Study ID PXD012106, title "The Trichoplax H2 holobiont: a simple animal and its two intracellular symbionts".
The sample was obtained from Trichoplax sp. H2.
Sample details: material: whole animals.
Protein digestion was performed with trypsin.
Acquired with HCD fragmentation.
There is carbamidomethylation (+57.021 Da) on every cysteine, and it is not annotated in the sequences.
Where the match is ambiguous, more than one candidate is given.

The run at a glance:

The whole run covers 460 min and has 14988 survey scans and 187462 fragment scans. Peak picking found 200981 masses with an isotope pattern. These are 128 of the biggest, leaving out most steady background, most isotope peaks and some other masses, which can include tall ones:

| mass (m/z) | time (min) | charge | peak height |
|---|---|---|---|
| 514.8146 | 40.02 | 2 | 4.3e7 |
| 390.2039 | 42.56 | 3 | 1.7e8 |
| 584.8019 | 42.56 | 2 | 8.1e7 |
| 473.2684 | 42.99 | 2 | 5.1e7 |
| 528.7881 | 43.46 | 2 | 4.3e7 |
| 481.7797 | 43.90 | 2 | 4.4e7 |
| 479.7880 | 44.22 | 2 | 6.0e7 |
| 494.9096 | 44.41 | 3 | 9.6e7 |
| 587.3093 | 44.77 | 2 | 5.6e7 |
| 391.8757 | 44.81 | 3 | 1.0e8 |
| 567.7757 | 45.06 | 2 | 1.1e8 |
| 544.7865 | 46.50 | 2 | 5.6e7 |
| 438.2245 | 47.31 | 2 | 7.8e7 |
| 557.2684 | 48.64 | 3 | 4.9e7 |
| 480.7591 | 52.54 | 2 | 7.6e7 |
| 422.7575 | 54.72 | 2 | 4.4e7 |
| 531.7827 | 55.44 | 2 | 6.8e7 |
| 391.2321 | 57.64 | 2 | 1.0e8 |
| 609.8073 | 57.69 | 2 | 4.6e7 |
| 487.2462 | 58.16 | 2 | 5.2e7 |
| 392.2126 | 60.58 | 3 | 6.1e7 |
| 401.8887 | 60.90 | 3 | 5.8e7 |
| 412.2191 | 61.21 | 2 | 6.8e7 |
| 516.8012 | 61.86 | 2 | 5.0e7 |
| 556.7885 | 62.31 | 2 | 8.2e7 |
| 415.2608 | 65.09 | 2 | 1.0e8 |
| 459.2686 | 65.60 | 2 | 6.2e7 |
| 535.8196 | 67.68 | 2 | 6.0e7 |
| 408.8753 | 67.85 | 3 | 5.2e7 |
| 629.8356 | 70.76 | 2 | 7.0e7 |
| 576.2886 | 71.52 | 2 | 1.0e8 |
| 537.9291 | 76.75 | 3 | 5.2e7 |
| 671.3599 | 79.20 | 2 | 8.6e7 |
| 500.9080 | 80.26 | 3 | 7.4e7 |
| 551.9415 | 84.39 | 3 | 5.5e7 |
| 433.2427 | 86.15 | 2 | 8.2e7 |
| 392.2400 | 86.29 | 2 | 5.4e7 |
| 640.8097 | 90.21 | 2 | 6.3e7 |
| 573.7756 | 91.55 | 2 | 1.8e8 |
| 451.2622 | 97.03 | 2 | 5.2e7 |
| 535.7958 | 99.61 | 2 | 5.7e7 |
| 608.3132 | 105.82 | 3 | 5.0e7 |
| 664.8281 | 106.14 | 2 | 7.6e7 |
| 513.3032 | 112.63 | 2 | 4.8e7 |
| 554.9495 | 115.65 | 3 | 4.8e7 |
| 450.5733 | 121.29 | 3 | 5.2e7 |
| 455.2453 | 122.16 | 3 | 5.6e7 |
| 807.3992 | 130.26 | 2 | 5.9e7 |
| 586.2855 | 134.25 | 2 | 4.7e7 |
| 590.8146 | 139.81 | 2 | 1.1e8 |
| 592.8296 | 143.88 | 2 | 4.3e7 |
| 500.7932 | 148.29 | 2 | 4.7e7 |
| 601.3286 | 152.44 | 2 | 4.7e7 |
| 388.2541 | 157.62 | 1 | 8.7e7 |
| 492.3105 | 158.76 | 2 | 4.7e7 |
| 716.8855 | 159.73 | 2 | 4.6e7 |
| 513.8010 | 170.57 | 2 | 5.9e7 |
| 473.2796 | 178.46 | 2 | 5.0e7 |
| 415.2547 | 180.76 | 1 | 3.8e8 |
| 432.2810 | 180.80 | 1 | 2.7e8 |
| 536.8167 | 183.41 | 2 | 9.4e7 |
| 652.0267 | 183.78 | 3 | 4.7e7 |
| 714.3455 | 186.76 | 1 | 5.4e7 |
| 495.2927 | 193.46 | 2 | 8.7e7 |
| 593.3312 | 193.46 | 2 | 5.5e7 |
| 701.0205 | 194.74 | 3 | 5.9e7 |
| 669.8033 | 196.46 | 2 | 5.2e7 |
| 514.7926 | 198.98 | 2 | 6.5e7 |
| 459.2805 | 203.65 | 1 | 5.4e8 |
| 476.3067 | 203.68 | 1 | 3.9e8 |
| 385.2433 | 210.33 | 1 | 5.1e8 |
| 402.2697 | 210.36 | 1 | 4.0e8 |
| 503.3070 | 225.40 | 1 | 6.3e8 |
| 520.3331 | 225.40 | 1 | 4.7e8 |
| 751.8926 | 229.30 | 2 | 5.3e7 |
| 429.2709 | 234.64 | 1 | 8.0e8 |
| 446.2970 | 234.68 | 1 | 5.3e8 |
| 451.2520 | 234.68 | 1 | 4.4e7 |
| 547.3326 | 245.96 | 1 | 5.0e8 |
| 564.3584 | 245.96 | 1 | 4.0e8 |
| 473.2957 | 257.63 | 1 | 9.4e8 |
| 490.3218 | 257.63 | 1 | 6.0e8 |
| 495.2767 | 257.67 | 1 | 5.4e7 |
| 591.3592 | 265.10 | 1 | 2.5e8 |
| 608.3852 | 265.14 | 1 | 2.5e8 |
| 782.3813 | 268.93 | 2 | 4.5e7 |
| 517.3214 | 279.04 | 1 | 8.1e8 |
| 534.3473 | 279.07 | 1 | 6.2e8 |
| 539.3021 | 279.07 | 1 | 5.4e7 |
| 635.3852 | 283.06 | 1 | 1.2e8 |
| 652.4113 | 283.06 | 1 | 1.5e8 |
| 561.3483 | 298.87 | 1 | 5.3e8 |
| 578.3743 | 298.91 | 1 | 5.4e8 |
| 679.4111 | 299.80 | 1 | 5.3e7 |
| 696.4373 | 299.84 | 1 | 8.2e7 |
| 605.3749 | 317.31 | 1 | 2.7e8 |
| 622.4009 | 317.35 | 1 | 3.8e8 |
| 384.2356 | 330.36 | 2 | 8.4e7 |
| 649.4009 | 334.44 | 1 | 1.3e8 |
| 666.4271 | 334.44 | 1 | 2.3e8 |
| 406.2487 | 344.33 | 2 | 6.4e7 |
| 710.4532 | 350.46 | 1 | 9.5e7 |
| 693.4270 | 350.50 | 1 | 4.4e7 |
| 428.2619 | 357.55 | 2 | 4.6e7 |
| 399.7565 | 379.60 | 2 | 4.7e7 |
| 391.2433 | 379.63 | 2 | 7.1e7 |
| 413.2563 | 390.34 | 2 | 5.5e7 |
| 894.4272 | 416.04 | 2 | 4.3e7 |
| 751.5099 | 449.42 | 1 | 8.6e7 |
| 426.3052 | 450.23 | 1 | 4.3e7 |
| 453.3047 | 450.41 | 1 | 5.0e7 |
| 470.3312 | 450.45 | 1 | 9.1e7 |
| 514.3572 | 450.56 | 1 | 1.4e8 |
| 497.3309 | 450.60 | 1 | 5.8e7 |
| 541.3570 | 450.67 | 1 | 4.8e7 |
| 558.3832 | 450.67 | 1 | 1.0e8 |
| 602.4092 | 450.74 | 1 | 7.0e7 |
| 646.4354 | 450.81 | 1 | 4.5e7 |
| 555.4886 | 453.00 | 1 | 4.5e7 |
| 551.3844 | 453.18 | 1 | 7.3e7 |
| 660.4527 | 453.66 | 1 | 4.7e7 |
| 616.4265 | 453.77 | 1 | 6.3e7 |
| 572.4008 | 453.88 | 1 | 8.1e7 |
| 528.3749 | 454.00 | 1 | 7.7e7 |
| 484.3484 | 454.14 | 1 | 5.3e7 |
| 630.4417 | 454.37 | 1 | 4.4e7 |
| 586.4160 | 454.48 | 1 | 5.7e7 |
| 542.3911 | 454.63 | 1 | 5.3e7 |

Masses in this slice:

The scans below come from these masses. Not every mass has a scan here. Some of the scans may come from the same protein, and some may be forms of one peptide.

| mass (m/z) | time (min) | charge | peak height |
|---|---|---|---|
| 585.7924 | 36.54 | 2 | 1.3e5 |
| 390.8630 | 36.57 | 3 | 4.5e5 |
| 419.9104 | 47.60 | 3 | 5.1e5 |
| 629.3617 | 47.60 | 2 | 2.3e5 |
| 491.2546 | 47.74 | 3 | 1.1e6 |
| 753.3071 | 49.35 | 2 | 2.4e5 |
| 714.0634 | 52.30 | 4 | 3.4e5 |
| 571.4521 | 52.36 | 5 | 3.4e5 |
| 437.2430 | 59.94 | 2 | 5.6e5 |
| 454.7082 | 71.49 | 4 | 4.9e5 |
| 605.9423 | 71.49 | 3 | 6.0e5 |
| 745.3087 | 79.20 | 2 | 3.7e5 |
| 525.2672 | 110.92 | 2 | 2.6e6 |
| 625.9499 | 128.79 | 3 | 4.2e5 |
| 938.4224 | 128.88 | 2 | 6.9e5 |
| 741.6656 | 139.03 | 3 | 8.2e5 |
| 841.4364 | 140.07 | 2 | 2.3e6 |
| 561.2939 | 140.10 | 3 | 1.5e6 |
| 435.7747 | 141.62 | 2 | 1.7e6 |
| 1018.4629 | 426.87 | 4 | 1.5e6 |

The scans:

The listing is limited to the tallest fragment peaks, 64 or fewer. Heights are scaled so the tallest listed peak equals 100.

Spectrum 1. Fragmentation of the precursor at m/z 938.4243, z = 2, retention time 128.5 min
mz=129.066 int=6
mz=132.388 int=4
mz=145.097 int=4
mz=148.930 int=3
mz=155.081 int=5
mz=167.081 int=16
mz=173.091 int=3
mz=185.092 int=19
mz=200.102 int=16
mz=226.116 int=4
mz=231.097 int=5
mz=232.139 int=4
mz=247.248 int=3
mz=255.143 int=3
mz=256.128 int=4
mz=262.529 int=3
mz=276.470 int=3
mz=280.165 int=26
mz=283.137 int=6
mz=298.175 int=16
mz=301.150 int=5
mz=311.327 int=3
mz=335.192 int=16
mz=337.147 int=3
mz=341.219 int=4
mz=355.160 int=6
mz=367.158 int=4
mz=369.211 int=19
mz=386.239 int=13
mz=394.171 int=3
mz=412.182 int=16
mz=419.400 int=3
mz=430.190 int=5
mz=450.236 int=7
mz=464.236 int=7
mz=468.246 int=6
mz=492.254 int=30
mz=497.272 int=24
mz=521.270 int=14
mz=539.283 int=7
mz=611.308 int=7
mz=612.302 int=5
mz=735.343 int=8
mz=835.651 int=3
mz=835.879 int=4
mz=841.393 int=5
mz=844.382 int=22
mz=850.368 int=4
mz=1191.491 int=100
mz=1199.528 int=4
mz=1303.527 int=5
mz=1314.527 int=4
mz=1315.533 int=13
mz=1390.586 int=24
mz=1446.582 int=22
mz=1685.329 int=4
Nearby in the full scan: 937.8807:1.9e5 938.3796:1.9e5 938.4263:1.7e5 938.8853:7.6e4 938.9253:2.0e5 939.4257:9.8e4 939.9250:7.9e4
Labelled peaks: 232.139 is y(2), 492.254 is y(4), 735.343 is y(6), 850.368 is y(7), 1191.491 is y(10), 1390.586 is y(12), 844.382 is y(15)++, 355.160 is b(4)-H2O, 468.246 is b(5)-H2O, 539.283 is b(6)-H2O, 280.165 is int. PSL-H2O, 298.175 is int. PSL, 369.211 is int. PSLA, 497.272 is int. PSLAQ
Proposed peptide: STPSLAQPEDDNEPYGR (confidence 90%)
Looks chimeric with: GAATEMDDDQTEFETSK (2+, m/z 937.89): 129.066 is b(2), 200.102 is b(3), 301.150 is b(4), 335.192 is y(3), 430.190 is b(5), 464.236 is y(4), 611.308 is y(5), 841.393 is y(7), 1314.527 is y(11)

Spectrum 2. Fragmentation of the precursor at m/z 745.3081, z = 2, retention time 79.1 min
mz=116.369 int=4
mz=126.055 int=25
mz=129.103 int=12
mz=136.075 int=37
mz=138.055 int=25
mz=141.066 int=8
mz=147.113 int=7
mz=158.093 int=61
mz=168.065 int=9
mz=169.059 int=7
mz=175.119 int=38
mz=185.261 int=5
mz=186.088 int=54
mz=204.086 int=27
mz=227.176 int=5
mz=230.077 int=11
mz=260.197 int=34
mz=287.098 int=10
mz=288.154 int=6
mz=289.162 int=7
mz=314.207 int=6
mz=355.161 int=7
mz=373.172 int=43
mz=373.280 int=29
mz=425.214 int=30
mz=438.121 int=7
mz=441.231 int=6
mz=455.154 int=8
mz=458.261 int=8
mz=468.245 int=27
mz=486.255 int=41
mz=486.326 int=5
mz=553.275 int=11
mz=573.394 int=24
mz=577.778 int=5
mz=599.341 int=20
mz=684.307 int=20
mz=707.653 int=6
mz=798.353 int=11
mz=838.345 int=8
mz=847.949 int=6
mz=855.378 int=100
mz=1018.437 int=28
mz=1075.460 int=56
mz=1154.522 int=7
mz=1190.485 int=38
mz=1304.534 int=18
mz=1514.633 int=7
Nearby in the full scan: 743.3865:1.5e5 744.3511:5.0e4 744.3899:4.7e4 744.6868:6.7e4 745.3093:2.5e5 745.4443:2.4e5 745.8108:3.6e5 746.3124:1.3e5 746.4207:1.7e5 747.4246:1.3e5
Labelled peaks: 175.119 is y(1), 425.214 is y(3), 553.275 is y(4), 684.307 is y(5), 798.353 is y(6), 855.378 is y(7), 1018.437 is y(8), 1075.460 is y(9), 1190.485 is y(10), 1304.534 is y(11), 186.088 is b(2), 838.345 is y(7)-NH3, 169.059 is b(2)-NH3, 455.154 is b(5)-NH3, 158.093 is a(2), 230.077 is int. ND, 287.098 is int. NDG, 136.075 is imm. Y
Proposed peptide: NANDGYGNMQSYR (confidence 99%)

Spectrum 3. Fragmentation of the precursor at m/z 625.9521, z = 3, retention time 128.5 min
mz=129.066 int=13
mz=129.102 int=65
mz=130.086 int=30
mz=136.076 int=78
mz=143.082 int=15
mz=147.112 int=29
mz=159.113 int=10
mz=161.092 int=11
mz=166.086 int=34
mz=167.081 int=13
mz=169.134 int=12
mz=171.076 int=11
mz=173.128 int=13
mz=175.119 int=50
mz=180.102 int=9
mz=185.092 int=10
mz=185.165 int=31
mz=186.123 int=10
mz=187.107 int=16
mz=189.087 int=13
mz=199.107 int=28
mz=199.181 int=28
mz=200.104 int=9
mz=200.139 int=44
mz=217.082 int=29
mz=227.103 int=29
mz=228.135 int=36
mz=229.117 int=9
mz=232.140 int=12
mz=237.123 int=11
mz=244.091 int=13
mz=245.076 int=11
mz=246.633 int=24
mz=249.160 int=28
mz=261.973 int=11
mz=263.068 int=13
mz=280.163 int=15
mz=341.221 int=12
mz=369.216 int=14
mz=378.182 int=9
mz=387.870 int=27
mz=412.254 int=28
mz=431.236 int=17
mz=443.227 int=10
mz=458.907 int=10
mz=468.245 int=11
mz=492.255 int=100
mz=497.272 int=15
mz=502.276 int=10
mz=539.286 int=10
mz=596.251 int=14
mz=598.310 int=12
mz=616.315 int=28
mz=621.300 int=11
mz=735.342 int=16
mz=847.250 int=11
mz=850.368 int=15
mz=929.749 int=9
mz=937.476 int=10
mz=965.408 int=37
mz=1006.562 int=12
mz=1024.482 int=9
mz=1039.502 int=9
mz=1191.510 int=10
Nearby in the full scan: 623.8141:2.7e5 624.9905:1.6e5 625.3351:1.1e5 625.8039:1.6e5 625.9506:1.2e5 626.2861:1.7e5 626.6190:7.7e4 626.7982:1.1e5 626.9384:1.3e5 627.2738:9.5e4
The same neutral mass as scan 1, in a different charge state and at about the same time. The peaks in common include that scan's y(2), y(4), y(6) and y(7).
Labelled peaks: 175.119 is y(1), 232.140 is y(2), 492.255 is y(4), 246.633 is y(4)++, 621.300 is y(5), 735.342 is y(6), 850.368 is y(7), 596.251 is y(10)++, 189.087 is b(2), 171.076 is b(2)-H2O, 468.245 is b(5)-H2O, 539.286 is b(6)-H2O, 161.092 is a(2), 497.272 is int. PSLAQ, 136.076 is imm. Y
Proposed peptide: STPSLAQPEDDNEPYGR (confidence 99%)

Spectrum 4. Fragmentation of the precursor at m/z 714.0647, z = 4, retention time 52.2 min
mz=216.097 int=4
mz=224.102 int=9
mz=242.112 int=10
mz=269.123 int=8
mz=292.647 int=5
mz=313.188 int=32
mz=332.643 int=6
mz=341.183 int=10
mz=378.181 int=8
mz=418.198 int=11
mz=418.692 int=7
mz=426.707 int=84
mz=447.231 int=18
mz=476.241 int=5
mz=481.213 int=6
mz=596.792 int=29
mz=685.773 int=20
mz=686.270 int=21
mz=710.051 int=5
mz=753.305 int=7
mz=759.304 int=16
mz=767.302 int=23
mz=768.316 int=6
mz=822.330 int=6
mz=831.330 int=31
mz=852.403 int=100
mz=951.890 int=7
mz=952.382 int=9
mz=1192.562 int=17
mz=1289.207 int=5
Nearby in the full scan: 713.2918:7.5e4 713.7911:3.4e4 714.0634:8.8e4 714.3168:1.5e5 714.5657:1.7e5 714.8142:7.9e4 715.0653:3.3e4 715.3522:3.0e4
Labelled peaks: 447.231 is y(5), 292.647 is y(6)++, 378.181 is y(8)++, 852.403 is y(9), 426.707 is y(9)++, 476.241 is y(10)++, 1192.562 is y(13), 596.792 is y(13)++, 216.097 is b(3), 481.213 is b(5), 759.304 is b(7), 685.773 is b(13)++, 767.302 is b(14)++, 831.330 is b(15)++, 951.890 is b(18)++, 418.198 is y(9)-NH3++, 822.330 is b(15)-H2O++, 224.102 is int. PSG-H2O, 242.112 is int. PSG, 269.123 is int. PGN, 341.183 is int. PSGV, 686.270 is b(13)++ 13C
Proposed peptide: SGAQHYDSHSGQDYQPSGVPGNHGGGTR (confidence 90%)

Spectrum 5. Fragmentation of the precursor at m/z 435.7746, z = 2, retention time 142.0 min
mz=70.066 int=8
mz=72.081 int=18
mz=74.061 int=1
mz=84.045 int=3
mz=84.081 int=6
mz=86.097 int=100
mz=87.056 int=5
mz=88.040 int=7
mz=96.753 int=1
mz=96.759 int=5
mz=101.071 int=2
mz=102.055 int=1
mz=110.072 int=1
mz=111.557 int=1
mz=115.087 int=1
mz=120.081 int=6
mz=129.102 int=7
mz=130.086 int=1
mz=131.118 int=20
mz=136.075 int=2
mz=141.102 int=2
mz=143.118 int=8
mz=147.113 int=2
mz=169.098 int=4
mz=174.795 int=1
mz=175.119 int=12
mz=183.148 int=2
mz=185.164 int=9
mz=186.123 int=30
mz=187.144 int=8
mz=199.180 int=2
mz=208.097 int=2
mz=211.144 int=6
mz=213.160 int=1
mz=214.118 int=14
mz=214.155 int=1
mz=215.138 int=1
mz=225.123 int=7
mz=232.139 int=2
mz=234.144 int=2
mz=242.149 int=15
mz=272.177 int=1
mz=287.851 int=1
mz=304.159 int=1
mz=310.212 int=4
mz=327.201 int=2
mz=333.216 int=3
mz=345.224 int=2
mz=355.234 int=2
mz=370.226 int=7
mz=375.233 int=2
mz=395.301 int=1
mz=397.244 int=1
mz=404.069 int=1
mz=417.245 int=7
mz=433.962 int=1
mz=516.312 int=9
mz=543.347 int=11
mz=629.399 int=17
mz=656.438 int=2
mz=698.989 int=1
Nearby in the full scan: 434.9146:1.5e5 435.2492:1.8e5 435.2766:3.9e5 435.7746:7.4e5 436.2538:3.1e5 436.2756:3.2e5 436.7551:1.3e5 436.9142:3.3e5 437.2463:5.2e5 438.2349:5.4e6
Labelled peaks: 175.119 is y(1), 304.159 is y(2), 417.245 is y(3), 516.312 is y(4), 629.399 is y(5), 242.149 is b(2), 355.234 is b(3), 370.226 is y(6)-H2O++, 225.123 is b(2)-NH3, 214.155 is a(2), 185.164 is int. IV-CO, 213.160 is int. IV, 72.081 is imm. V, 84.045 is imm. E-H2O, 86.097 is imm. L/I, 101.071 is imm. Q, 102.055 is imm. E
Proposed peptide: LQIVLER (confidence 95%)

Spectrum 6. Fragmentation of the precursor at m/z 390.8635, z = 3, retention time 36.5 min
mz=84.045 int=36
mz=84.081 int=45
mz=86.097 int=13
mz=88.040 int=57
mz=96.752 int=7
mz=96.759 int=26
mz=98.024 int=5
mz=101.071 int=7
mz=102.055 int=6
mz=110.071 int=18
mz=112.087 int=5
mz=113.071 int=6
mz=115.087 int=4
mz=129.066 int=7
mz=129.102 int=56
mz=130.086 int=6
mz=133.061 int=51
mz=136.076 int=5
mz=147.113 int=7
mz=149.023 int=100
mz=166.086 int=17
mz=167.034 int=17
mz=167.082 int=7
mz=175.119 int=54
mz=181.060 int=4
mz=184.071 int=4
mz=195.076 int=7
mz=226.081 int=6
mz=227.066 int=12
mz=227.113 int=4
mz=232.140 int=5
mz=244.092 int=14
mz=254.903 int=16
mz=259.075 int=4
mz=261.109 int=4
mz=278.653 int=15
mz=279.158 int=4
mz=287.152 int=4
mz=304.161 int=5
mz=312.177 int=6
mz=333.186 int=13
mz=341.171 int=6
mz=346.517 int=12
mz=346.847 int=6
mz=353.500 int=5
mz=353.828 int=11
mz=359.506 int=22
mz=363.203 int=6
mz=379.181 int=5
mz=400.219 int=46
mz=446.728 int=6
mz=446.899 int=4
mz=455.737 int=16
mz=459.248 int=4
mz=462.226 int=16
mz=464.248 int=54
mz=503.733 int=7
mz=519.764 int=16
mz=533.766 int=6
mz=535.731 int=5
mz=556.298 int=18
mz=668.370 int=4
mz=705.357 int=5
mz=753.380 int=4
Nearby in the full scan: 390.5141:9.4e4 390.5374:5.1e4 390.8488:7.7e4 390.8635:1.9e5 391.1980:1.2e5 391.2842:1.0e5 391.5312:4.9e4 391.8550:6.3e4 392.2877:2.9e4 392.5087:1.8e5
Labelled peaks: 175.119 is y(1), 312.177 is y(2), 459.248 is y(3), 556.298 is y(4), 278.653 is y(4)++, 400.219 is y(6)++, 464.248 is y(7)++, 244.092 is b(2), 455.737 is y(7)-NH3++, 519.764 is y(8)-NH3++, 226.081 is b(2)-H2O, 227.066 is b(2)-NH3, 88.040 is a(1), 84.045 is imm. Q-NH3, 101.071 is imm. Q, 110.071 is imm. H, 112.087 is imm. R-NH3
Proposed peptide: DQQSRPFHR (confidence 99%)

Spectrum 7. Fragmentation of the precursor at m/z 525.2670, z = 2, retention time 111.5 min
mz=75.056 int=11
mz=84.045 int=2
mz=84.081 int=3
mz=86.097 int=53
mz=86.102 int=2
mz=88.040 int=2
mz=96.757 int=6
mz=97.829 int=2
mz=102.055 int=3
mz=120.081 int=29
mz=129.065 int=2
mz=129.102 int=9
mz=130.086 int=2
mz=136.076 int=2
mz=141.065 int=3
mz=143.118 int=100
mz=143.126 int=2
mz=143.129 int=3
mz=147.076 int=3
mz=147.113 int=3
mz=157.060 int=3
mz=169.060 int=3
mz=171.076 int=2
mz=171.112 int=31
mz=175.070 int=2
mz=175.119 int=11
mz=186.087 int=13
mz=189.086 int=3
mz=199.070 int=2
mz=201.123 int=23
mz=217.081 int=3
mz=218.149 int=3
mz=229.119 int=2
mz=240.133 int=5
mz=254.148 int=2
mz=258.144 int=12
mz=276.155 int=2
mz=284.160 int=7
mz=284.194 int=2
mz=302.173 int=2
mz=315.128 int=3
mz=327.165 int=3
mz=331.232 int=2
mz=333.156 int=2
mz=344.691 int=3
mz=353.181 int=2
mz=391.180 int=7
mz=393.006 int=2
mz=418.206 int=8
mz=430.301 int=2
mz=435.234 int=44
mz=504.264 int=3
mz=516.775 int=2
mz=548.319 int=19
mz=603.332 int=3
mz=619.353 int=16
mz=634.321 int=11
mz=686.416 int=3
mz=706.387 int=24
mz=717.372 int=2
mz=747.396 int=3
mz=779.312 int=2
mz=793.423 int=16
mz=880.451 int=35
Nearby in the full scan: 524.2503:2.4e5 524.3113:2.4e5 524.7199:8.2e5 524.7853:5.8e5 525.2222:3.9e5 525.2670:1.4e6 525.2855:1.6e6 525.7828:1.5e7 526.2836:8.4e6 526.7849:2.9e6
Labelled peaks: 147.113 is y(1), 276.155 is y(2), 391.180 is y(3), 504.264 is y(4), 603.332 is y(5), 302.173 is y(5)++, 717.372 is y(6), 186.087 is b(2), 333.156 is b(3), 129.102 is y(1)-H2O, 130.086 is y(1)-NH3, 258.144 is y(2)-H2O, 169.060 is b(2)-NH3, 84.045 is imm. E-H2O, 84.081 is imm. K-NH3, 86.097 is imm. L/I, 88.040 is imm. D, 102.055 is imm. E, 120.081 is imm. F
Proposed peptide: ANFNVIDEK (confidence 99%)
Looks chimeric with: GISSSALPYR (2+, m/z 525.78): 171.112 is b(2), 175.119 is y(1), 435.234 is y(3), 548.319 is y(4), 619.353 is y(5), 706.387 is y(6), 793.423 is y(7), 880.451 is y(8)

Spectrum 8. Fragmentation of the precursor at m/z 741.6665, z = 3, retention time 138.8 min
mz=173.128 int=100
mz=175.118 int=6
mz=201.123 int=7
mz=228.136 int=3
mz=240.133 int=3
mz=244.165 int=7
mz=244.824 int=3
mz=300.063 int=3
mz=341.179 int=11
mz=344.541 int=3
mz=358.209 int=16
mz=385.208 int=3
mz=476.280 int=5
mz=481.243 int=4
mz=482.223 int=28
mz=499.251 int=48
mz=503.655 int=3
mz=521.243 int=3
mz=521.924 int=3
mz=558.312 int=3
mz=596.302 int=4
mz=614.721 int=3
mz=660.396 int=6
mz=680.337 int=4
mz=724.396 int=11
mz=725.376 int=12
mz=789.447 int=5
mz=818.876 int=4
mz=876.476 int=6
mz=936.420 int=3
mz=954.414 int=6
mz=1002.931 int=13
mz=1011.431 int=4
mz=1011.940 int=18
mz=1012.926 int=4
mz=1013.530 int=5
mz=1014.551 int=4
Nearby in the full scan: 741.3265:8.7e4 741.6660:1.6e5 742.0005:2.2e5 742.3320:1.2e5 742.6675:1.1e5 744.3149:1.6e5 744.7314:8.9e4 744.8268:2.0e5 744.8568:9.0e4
Labelled peaks: 175.118 is y(1), 476.280 is y(4), 660.396 is y(6), 789.447 is y(7), 876.476 is y(8), 1013.530 is y(9), 680.337 is y(12)++, 954.414 is y(17)++, 1011.431 is y(18)++, 201.123 is b(2), 1002.931 is y(18)-NH3++, 173.128 is a(2), 1011.940 is y(18)++ 13C
Proposed peptide: SINGTN(+0.98)CDNMTHSEALSTIR at M+1 (confidence 45%); alternatively SIN(+0.98)GTNCDNMTHSEALSTIR at M+1 (confidence 35%); alternatively SINGTNCDN(+0.98)MTHSEALSTIR at M+1 (confidence 10%)

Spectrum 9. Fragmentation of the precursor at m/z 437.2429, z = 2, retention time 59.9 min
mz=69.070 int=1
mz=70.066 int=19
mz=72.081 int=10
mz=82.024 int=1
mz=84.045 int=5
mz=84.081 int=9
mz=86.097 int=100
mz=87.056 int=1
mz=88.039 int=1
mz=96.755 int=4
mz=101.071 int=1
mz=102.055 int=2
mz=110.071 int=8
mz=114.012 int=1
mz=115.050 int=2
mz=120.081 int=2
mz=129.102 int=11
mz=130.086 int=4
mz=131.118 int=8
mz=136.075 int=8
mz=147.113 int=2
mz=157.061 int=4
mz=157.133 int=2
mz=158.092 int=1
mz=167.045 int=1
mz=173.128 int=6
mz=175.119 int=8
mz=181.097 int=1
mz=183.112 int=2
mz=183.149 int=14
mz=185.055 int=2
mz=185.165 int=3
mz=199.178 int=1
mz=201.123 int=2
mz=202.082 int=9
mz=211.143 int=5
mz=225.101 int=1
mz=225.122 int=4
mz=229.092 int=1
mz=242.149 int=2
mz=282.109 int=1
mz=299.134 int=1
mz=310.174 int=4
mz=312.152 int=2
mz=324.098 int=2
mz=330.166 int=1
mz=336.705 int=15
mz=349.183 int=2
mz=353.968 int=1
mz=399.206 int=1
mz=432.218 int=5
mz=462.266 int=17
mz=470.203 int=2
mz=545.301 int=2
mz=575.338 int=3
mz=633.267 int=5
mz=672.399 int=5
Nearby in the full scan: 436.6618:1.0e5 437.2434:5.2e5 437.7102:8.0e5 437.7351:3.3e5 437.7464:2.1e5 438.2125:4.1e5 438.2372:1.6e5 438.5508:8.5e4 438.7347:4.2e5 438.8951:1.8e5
Labelled peaks: 175.119 is y(1), 349.183 is y(3), 462.266 is y(4), 672.399 is y(6), 336.705 is y(6)++, 202.082 is b(2), 299.134 is b(3), 158.092 is y(1)-NH3, 185.055 is b(2)-NH3, 282.109 is b(3)-NH3, 173.128 is int. IS-CO, 183.112 is int. IS-H2O, 183.149 is int. PI-CO, 201.123 is int. IS, 211.143 is int. PI, 70.066 is imm. P, 86.097 is imm. L/I, 87.056 is imm. N
Proposed peptide: SNPIISSR (confidence 99%)

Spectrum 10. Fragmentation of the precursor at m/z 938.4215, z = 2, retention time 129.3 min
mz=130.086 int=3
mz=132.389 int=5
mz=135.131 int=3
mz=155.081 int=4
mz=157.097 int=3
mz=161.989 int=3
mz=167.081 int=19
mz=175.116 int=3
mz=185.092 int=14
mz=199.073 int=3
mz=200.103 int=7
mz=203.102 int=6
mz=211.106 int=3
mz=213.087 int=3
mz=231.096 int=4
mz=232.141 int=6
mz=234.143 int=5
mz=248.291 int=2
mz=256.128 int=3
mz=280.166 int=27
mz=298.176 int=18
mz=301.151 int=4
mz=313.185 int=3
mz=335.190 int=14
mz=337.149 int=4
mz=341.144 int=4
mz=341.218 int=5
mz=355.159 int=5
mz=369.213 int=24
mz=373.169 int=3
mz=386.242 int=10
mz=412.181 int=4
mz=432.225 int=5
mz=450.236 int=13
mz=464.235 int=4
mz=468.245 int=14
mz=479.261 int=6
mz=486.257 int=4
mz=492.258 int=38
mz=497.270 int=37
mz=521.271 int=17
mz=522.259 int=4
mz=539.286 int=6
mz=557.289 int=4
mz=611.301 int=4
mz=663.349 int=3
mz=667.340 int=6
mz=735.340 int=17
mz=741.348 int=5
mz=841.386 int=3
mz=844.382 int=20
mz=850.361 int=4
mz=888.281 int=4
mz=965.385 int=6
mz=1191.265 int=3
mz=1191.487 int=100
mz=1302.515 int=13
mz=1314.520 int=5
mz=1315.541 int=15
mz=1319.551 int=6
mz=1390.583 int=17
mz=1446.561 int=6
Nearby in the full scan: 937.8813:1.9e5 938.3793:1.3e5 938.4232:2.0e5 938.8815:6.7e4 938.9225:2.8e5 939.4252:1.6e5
The same precursor as scan 1. Recurring here: that scan's y(2), y(4), y(6), y(7), y(10), y(12) and y(15)++.
Labelled peaks: 175.116 is y(1), 232.141 is y(2), 492.258 is y(4), 735.340 is y(6), 850.361 is y(7), 965.385 is y(8), 1191.487 is y(10), 1319.551 is y(11), 1390.583 is y(12), 844.382 is y(15)++, 373.169 is b(4), 486.257 is b(5), 557.289 is b(6), 1302.515 is y(11)-NH3, 355.159 is b(4)-H2O, 468.245 is b(5)-H2O, 539.286 is b(6)-H2O, 667.340 is b(7)-H2O, 157.097 is int. PS-CO, 167.081 is int. PS-H2O, 185.092 is int. PS, 280.166 is int. PSL-H2O, 298.176 is int. PSL, 313.185 is int. LAQ, 341.144 is int. NEP, 369.213 is int. PSLA, 497.270 is int. PSLAQ
Proposed peptide: STPSLAQPEDDNEPYGR (confidence 99%)
Looks chimeric with: GAATEMDDDQTEFETSK (2+, m/z 937.88): 200.103 is b(3), 234.143 is y(2), 301.151 is b(4), 335.190 is y(3), 464.235 is y(4), 611.301 is y(5), 841.386 is y(7)

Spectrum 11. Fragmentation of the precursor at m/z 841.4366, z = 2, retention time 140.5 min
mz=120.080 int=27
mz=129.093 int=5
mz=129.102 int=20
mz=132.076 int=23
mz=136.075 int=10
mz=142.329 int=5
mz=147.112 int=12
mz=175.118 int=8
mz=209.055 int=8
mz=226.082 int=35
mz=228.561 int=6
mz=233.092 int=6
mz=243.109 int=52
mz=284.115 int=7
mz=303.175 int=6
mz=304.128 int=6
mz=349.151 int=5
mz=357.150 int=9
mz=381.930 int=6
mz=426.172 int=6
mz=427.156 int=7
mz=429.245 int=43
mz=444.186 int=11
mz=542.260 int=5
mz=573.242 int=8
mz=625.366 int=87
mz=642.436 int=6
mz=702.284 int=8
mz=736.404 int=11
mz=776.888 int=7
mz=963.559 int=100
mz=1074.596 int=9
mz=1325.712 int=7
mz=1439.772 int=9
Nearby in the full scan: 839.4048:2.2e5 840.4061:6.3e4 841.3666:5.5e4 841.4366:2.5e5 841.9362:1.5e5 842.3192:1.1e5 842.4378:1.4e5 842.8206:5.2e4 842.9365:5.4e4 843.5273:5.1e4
Labelled peaks: 147.112 is y(1), 429.245 is y(4), 625.366 is y(6), 963.559 is y(9), 1325.712 is y(12), 1439.772 is y(13), 243.109 is b(2), 357.150 is b(3), 444.186 is b(4), 129.102 is y(1)-H2O, 736.404 is y(7)-NH3, 1074.596 is y(10)-NH3, 226.082 is b(2)-NH3, 426.172 is b(4)-H2O, 427.156 is b(4)-NH3, 573.242 is b(5)-H2O, 702.284 is b(6)-NH3, 349.151 is int. NSF, 120.080 is imm. F
Proposed peptide: NQNSFQPIQPVGPQK (confidence 99%)

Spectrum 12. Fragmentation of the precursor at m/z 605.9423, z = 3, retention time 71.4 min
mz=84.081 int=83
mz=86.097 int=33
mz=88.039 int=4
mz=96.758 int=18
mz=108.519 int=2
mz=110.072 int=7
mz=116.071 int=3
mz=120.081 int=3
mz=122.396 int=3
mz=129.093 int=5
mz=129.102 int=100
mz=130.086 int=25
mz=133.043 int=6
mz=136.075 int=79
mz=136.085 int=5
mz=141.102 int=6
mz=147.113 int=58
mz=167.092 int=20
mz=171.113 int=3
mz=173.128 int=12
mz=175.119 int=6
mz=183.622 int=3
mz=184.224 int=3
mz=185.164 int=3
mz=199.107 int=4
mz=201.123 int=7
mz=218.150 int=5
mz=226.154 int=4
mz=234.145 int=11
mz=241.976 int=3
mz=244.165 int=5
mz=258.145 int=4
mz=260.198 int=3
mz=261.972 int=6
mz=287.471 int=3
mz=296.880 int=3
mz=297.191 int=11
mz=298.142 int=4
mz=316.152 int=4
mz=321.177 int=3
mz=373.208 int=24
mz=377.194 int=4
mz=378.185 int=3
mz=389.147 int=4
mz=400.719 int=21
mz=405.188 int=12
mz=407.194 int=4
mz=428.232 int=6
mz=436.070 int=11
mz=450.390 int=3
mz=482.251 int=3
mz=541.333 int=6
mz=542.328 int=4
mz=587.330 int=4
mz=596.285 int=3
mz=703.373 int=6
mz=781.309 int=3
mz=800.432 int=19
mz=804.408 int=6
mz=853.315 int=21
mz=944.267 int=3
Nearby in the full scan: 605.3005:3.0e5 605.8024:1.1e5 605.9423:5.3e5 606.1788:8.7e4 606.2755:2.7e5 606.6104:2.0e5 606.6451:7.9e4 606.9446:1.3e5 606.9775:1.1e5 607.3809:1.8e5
Labelled peaks: 147.113 is y(1), 373.208 is y(3), 703.373 is y(6), 800.432 is y(7), 400.719 is y(7)++, 482.251 is y(8)++, 407.194 is b(3), 853.315 is b(7), 129.102 is y(1)-H2O, 130.086 is y(1)-NH3, 258.145 is y(2)-H2O, 297.191 is int. PAK, 428.232 is int. PAKM, 84.081 is imm. K-NH3, 88.039 is imm. D, 136.075 is imm. Y
Proposed peptide: KYDDDTDYPAKMPEK (confidence 90%)

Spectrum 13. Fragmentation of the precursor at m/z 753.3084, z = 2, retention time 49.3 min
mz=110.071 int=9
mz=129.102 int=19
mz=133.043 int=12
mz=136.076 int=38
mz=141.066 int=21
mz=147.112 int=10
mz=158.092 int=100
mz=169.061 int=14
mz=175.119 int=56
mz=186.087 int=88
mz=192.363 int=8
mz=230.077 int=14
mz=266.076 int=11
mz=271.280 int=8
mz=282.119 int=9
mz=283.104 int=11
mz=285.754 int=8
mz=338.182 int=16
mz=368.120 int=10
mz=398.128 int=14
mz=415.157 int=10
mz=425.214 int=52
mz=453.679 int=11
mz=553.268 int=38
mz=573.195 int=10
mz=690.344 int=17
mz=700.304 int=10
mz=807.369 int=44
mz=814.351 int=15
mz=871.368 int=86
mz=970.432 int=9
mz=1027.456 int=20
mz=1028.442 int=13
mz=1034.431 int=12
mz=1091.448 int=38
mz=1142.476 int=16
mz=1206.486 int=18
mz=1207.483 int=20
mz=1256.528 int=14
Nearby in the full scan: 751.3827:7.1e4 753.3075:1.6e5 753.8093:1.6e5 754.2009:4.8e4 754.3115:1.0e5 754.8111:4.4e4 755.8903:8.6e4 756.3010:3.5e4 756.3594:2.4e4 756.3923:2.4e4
Against scan 2, the neutral mass is about 16.00 Da heavier. Shared peaks include that scan's b(2), y(1), y(3) and y(4). Shifted by that mass: scan 2's y(5) to 700.304, y(6) to 814.351, y(7) to 871.368, y(8) to 1034.431, y(9) to 1091.448.
Labelled peaks: 175.119 is y(1), 338.182 is y(2), 425.214 is y(3), 553.268 is y(4), 700.304 is y(5), 814.351 is y(6), 871.368 is y(7), 1034.431 is y(8), 1091.448 is y(9), 1206.486 is y(10), 186.087 is b(2), 415.157 is b(4), 807.369 is y(7)-CH4SO, 970.432 is y(8)-CH4SO, 1027.456 is y(9)-CH4SO, 1256.528 is y(11)-CH4SO, 169.061 is b(2)-NH3, 282.119 is b(3)-H2O, 283.104 is b(3)-NH3, 398.128 is b(4)-NH3, 158.092 is a(2), 230.077 is int. ND, 136.076 is imm. Y, 1207.483 is y(10) 13C
Proposed peptide: NANDGYGNM(+15.99)QSYR (confidence 99%)

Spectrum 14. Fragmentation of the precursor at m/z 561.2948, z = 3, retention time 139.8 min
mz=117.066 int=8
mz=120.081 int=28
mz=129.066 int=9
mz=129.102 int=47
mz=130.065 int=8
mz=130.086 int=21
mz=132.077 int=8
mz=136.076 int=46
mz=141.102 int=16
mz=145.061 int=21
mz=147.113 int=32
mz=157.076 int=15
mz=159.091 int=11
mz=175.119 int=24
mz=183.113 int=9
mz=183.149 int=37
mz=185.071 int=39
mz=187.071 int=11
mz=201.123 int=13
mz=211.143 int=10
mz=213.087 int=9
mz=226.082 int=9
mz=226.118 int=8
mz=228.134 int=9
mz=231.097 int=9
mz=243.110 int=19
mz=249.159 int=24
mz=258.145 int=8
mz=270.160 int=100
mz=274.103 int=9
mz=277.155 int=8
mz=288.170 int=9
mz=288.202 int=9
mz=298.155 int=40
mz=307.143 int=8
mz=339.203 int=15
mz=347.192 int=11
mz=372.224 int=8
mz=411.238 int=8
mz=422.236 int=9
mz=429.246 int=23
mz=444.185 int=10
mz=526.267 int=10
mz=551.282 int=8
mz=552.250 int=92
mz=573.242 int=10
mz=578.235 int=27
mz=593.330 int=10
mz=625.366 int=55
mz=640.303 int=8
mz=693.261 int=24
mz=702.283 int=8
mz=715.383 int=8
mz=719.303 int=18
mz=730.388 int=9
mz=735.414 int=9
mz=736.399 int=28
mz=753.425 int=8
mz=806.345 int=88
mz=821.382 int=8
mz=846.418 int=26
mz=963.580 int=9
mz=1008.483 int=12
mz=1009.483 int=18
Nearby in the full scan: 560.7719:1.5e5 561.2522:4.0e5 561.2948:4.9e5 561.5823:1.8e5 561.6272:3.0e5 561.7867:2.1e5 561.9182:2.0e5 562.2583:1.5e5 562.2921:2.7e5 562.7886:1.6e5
The same neutral mass as scan 11, in a different charge state. The peaks in common include scan 11's b(2), b(4), y(1), y(4) and y(6).
Labelled peaks: 147.113 is y(1), 372.224 is y(3), 429.246 is y(4), 625.366 is y(6), 753.425 is y(7), 243.110 is b(2), 444.185 is b(4), 129.102 is y(1)-H2O, 130.086 is y(1)-NH3, 258.145 is y(2)-NH3, 411.238 is y(4)-H2O, 736.399 is y(7)-NH3, 226.082 is b(2)-NH3, 573.242 is b(5)-H2O, 702.283 is b(6)-NH3, 339.203 is int. QPI, 120.081 is imm. F
Proposed peptide: NQNSFQPIQPVGPQK (confidence 99%)
Looks chimeric with: SGEEDGVDYHFVAEK (3+, m/z 561.25): 145.061 is b(2), 274.103 is b(3), 347.192 is y(3), 593.330 is y(5), 730.388 is y(6), 1008.483 is y(8)

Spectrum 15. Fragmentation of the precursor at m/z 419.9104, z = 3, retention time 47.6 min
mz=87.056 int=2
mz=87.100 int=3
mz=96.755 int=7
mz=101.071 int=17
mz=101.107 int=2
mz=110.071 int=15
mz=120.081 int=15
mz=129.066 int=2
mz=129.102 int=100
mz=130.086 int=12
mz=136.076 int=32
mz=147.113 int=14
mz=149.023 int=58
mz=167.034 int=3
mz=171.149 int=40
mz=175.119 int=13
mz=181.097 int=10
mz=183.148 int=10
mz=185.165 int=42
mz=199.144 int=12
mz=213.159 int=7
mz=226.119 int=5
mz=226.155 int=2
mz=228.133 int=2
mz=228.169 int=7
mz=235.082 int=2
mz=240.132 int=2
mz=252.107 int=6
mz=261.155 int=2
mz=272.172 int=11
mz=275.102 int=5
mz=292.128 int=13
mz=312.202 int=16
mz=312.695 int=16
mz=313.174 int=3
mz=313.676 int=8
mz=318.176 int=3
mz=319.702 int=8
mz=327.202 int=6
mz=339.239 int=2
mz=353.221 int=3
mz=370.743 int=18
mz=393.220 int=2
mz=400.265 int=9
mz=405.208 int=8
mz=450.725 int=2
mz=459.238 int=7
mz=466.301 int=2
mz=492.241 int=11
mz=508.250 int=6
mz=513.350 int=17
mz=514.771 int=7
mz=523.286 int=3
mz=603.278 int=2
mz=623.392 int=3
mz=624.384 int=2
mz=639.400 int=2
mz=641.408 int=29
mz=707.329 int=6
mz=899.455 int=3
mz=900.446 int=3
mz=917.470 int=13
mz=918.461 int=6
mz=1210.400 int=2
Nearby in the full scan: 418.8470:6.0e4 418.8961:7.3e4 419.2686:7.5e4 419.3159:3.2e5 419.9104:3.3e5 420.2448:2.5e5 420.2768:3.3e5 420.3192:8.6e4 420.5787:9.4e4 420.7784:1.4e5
Labelled peaks: 147.113 is y(1), 261.155 is y(2), 318.176 is y(3), 405.208 is y(4), 492.241 is y(5), 707.329 is y(7), 917.470 is y(9), 459.238 is y(9)++, 523.286 is y(10)++, 213.159 is b(2), 129.102 is y(1)-H2O, 130.086 is y(1)-NH3, 603.278 is y(6)-NH3, 899.455 is y(9)-H2O, 900.446 is y(9)-NH3, 450.725 is y(9)-NH3++, 514.771 is y(10)-NH3++, 185.165 is a(2), 339.239 is int. KPL, 87.056 is imm. N, 101.071 is imm. Q, 101.107 is imm. K
Proposed peptide: LVKPLSQSSGNK (confidence 99%)

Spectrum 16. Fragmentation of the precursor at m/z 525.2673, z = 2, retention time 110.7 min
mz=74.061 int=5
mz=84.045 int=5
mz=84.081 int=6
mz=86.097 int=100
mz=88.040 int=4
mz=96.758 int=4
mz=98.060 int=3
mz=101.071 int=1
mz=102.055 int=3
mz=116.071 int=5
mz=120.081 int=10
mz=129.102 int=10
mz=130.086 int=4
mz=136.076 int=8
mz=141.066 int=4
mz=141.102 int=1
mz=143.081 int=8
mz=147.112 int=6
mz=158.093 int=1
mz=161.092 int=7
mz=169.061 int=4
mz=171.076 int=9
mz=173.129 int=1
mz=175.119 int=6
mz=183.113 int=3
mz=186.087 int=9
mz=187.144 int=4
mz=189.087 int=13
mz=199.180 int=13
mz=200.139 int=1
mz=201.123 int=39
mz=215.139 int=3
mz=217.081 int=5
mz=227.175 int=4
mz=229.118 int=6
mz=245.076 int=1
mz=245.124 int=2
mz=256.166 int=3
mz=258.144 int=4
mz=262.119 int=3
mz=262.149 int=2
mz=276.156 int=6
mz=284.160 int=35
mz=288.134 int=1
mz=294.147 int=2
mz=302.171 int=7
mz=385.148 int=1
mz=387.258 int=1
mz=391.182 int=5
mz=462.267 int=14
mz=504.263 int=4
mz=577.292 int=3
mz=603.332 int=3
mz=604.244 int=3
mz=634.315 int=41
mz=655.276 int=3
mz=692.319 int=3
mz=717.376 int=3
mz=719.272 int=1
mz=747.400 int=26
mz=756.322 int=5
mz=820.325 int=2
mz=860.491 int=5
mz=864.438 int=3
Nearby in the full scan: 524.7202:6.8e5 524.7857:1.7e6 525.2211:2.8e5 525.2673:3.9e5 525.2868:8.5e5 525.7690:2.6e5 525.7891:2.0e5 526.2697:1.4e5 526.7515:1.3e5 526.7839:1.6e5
Same precursor as scan 7. Recurring here: that scan's b(2), y(1), y(2), y(3), y(4), y(5), y(5)++ and y(6).
Labelled peaks: 147.112 is y(1), 276.156 is y(2), 391.182 is y(3), 504.263 is y(4), 603.332 is y(5), 302.171 is y(5)++, 717.376 is y(6), 864.438 is y(7), 186.087 is b(2), 129.102 is y(1)-H2O, 130.086 is y(1)-NH3, 258.144 is y(2)-H2O, 169.061 is b(2)-NH3, 158.093 is a(2), 84.045 is imm. E-H2O, 84.081 is imm. K-NH3, 86.097 is imm. L/I, 88.040 is imm. D, 102.055 is imm. E, 120.081 is imm. F
Proposed peptide: ANFNVIDEK (confidence 99%)
Looks chimeric with: STIIGDSISR (2+, m/z 524.79): 175.119 is y(1), 189.087 is b(2), 262.149 is y(2), 462.267 is y(4), 577.292 is y(5), 634.315 is y(6), 747.400 is y(7)

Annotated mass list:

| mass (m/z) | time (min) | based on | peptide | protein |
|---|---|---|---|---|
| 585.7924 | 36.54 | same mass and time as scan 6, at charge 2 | DQQSRPFHR | SH3 domain-containing protein (B3RW62) |
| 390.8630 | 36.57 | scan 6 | DQQSRPFHR | SH3 domain-containing protein (B3RW62) |
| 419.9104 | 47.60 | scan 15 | LVKPLSQSSGNK | SH3 domain-containing protein (B3RW62) |
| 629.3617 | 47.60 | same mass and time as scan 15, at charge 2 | LVKPLSQSSGNK | SH3 domain-containing protein (B3RW62) |
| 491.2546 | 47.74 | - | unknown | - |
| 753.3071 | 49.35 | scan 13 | NANDGYGNM(+15.99)QSYR | SH3 domain-containing protein (B3RW62) |
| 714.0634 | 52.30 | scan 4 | SGAQHYDSHSGQDYQPSGVPGNHGGGTR | SH3 domain-containing protein (B3RW62) |
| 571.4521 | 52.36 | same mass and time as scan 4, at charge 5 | SGAQHYDSHSGQDYQPSGVPGNHGGGTR | SH3 domain-containing protein (B3RW62) |
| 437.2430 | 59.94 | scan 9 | SNPIISSR | SH3 domain-containing protein (B3RW62) |
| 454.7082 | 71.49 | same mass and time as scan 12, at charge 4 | KYDDDTDYPAKMPEK | SH3 domain-containing protein (B3RW62) |
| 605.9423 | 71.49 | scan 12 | KYDDDTDYPAKMPEK | SH3 domain-containing protein (B3RW62) |
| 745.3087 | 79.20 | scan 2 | NANDGYGNMQSYR | SH3 domain-containing protein (B3RW62) |
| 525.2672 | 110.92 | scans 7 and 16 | ANFNVIDEK | SH3 domain-containing protein (B3RW62) |
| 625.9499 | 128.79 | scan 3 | STPSLAQPEDDNEPYGR | SH3 domain-containing protein (B3RW62) |
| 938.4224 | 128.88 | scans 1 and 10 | STPSLAQPEDDNEPYGR | SH3 domain-containing protein (B3RW62) |
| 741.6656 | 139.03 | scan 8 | SINGTN(+0.98)CDNMTHSEALSTIR at M+1 (uncertain) | SH3 domain-containing protein (B3RW62) |
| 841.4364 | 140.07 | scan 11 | NQNSFQPIQPVGPQK | SH3 domain-containing protein (B3RW62) |
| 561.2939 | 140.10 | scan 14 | NQNSFQPIQPVGPQK | SH3 domain-containing protein (B3RW62) |
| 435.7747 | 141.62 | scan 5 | LQIVLER | SH3 domain-containing protein (B3RW62) |
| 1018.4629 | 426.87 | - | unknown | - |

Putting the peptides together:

- Scans 1, 2, 3, 4, 5, 6, 7, 8, 9, 10, 11, 12, 13, 14, 15 and 16: 11 peptides of SH3 domain-containing protein (TRIADDRAFT_55897, B3RW62, Trichoplax adhaerens). These scans cover residues 45-64, 70-76, 80-120, 448-455, 467-478, 626-640, 697-713, 730-738 and 750-773 of its 1204 residues.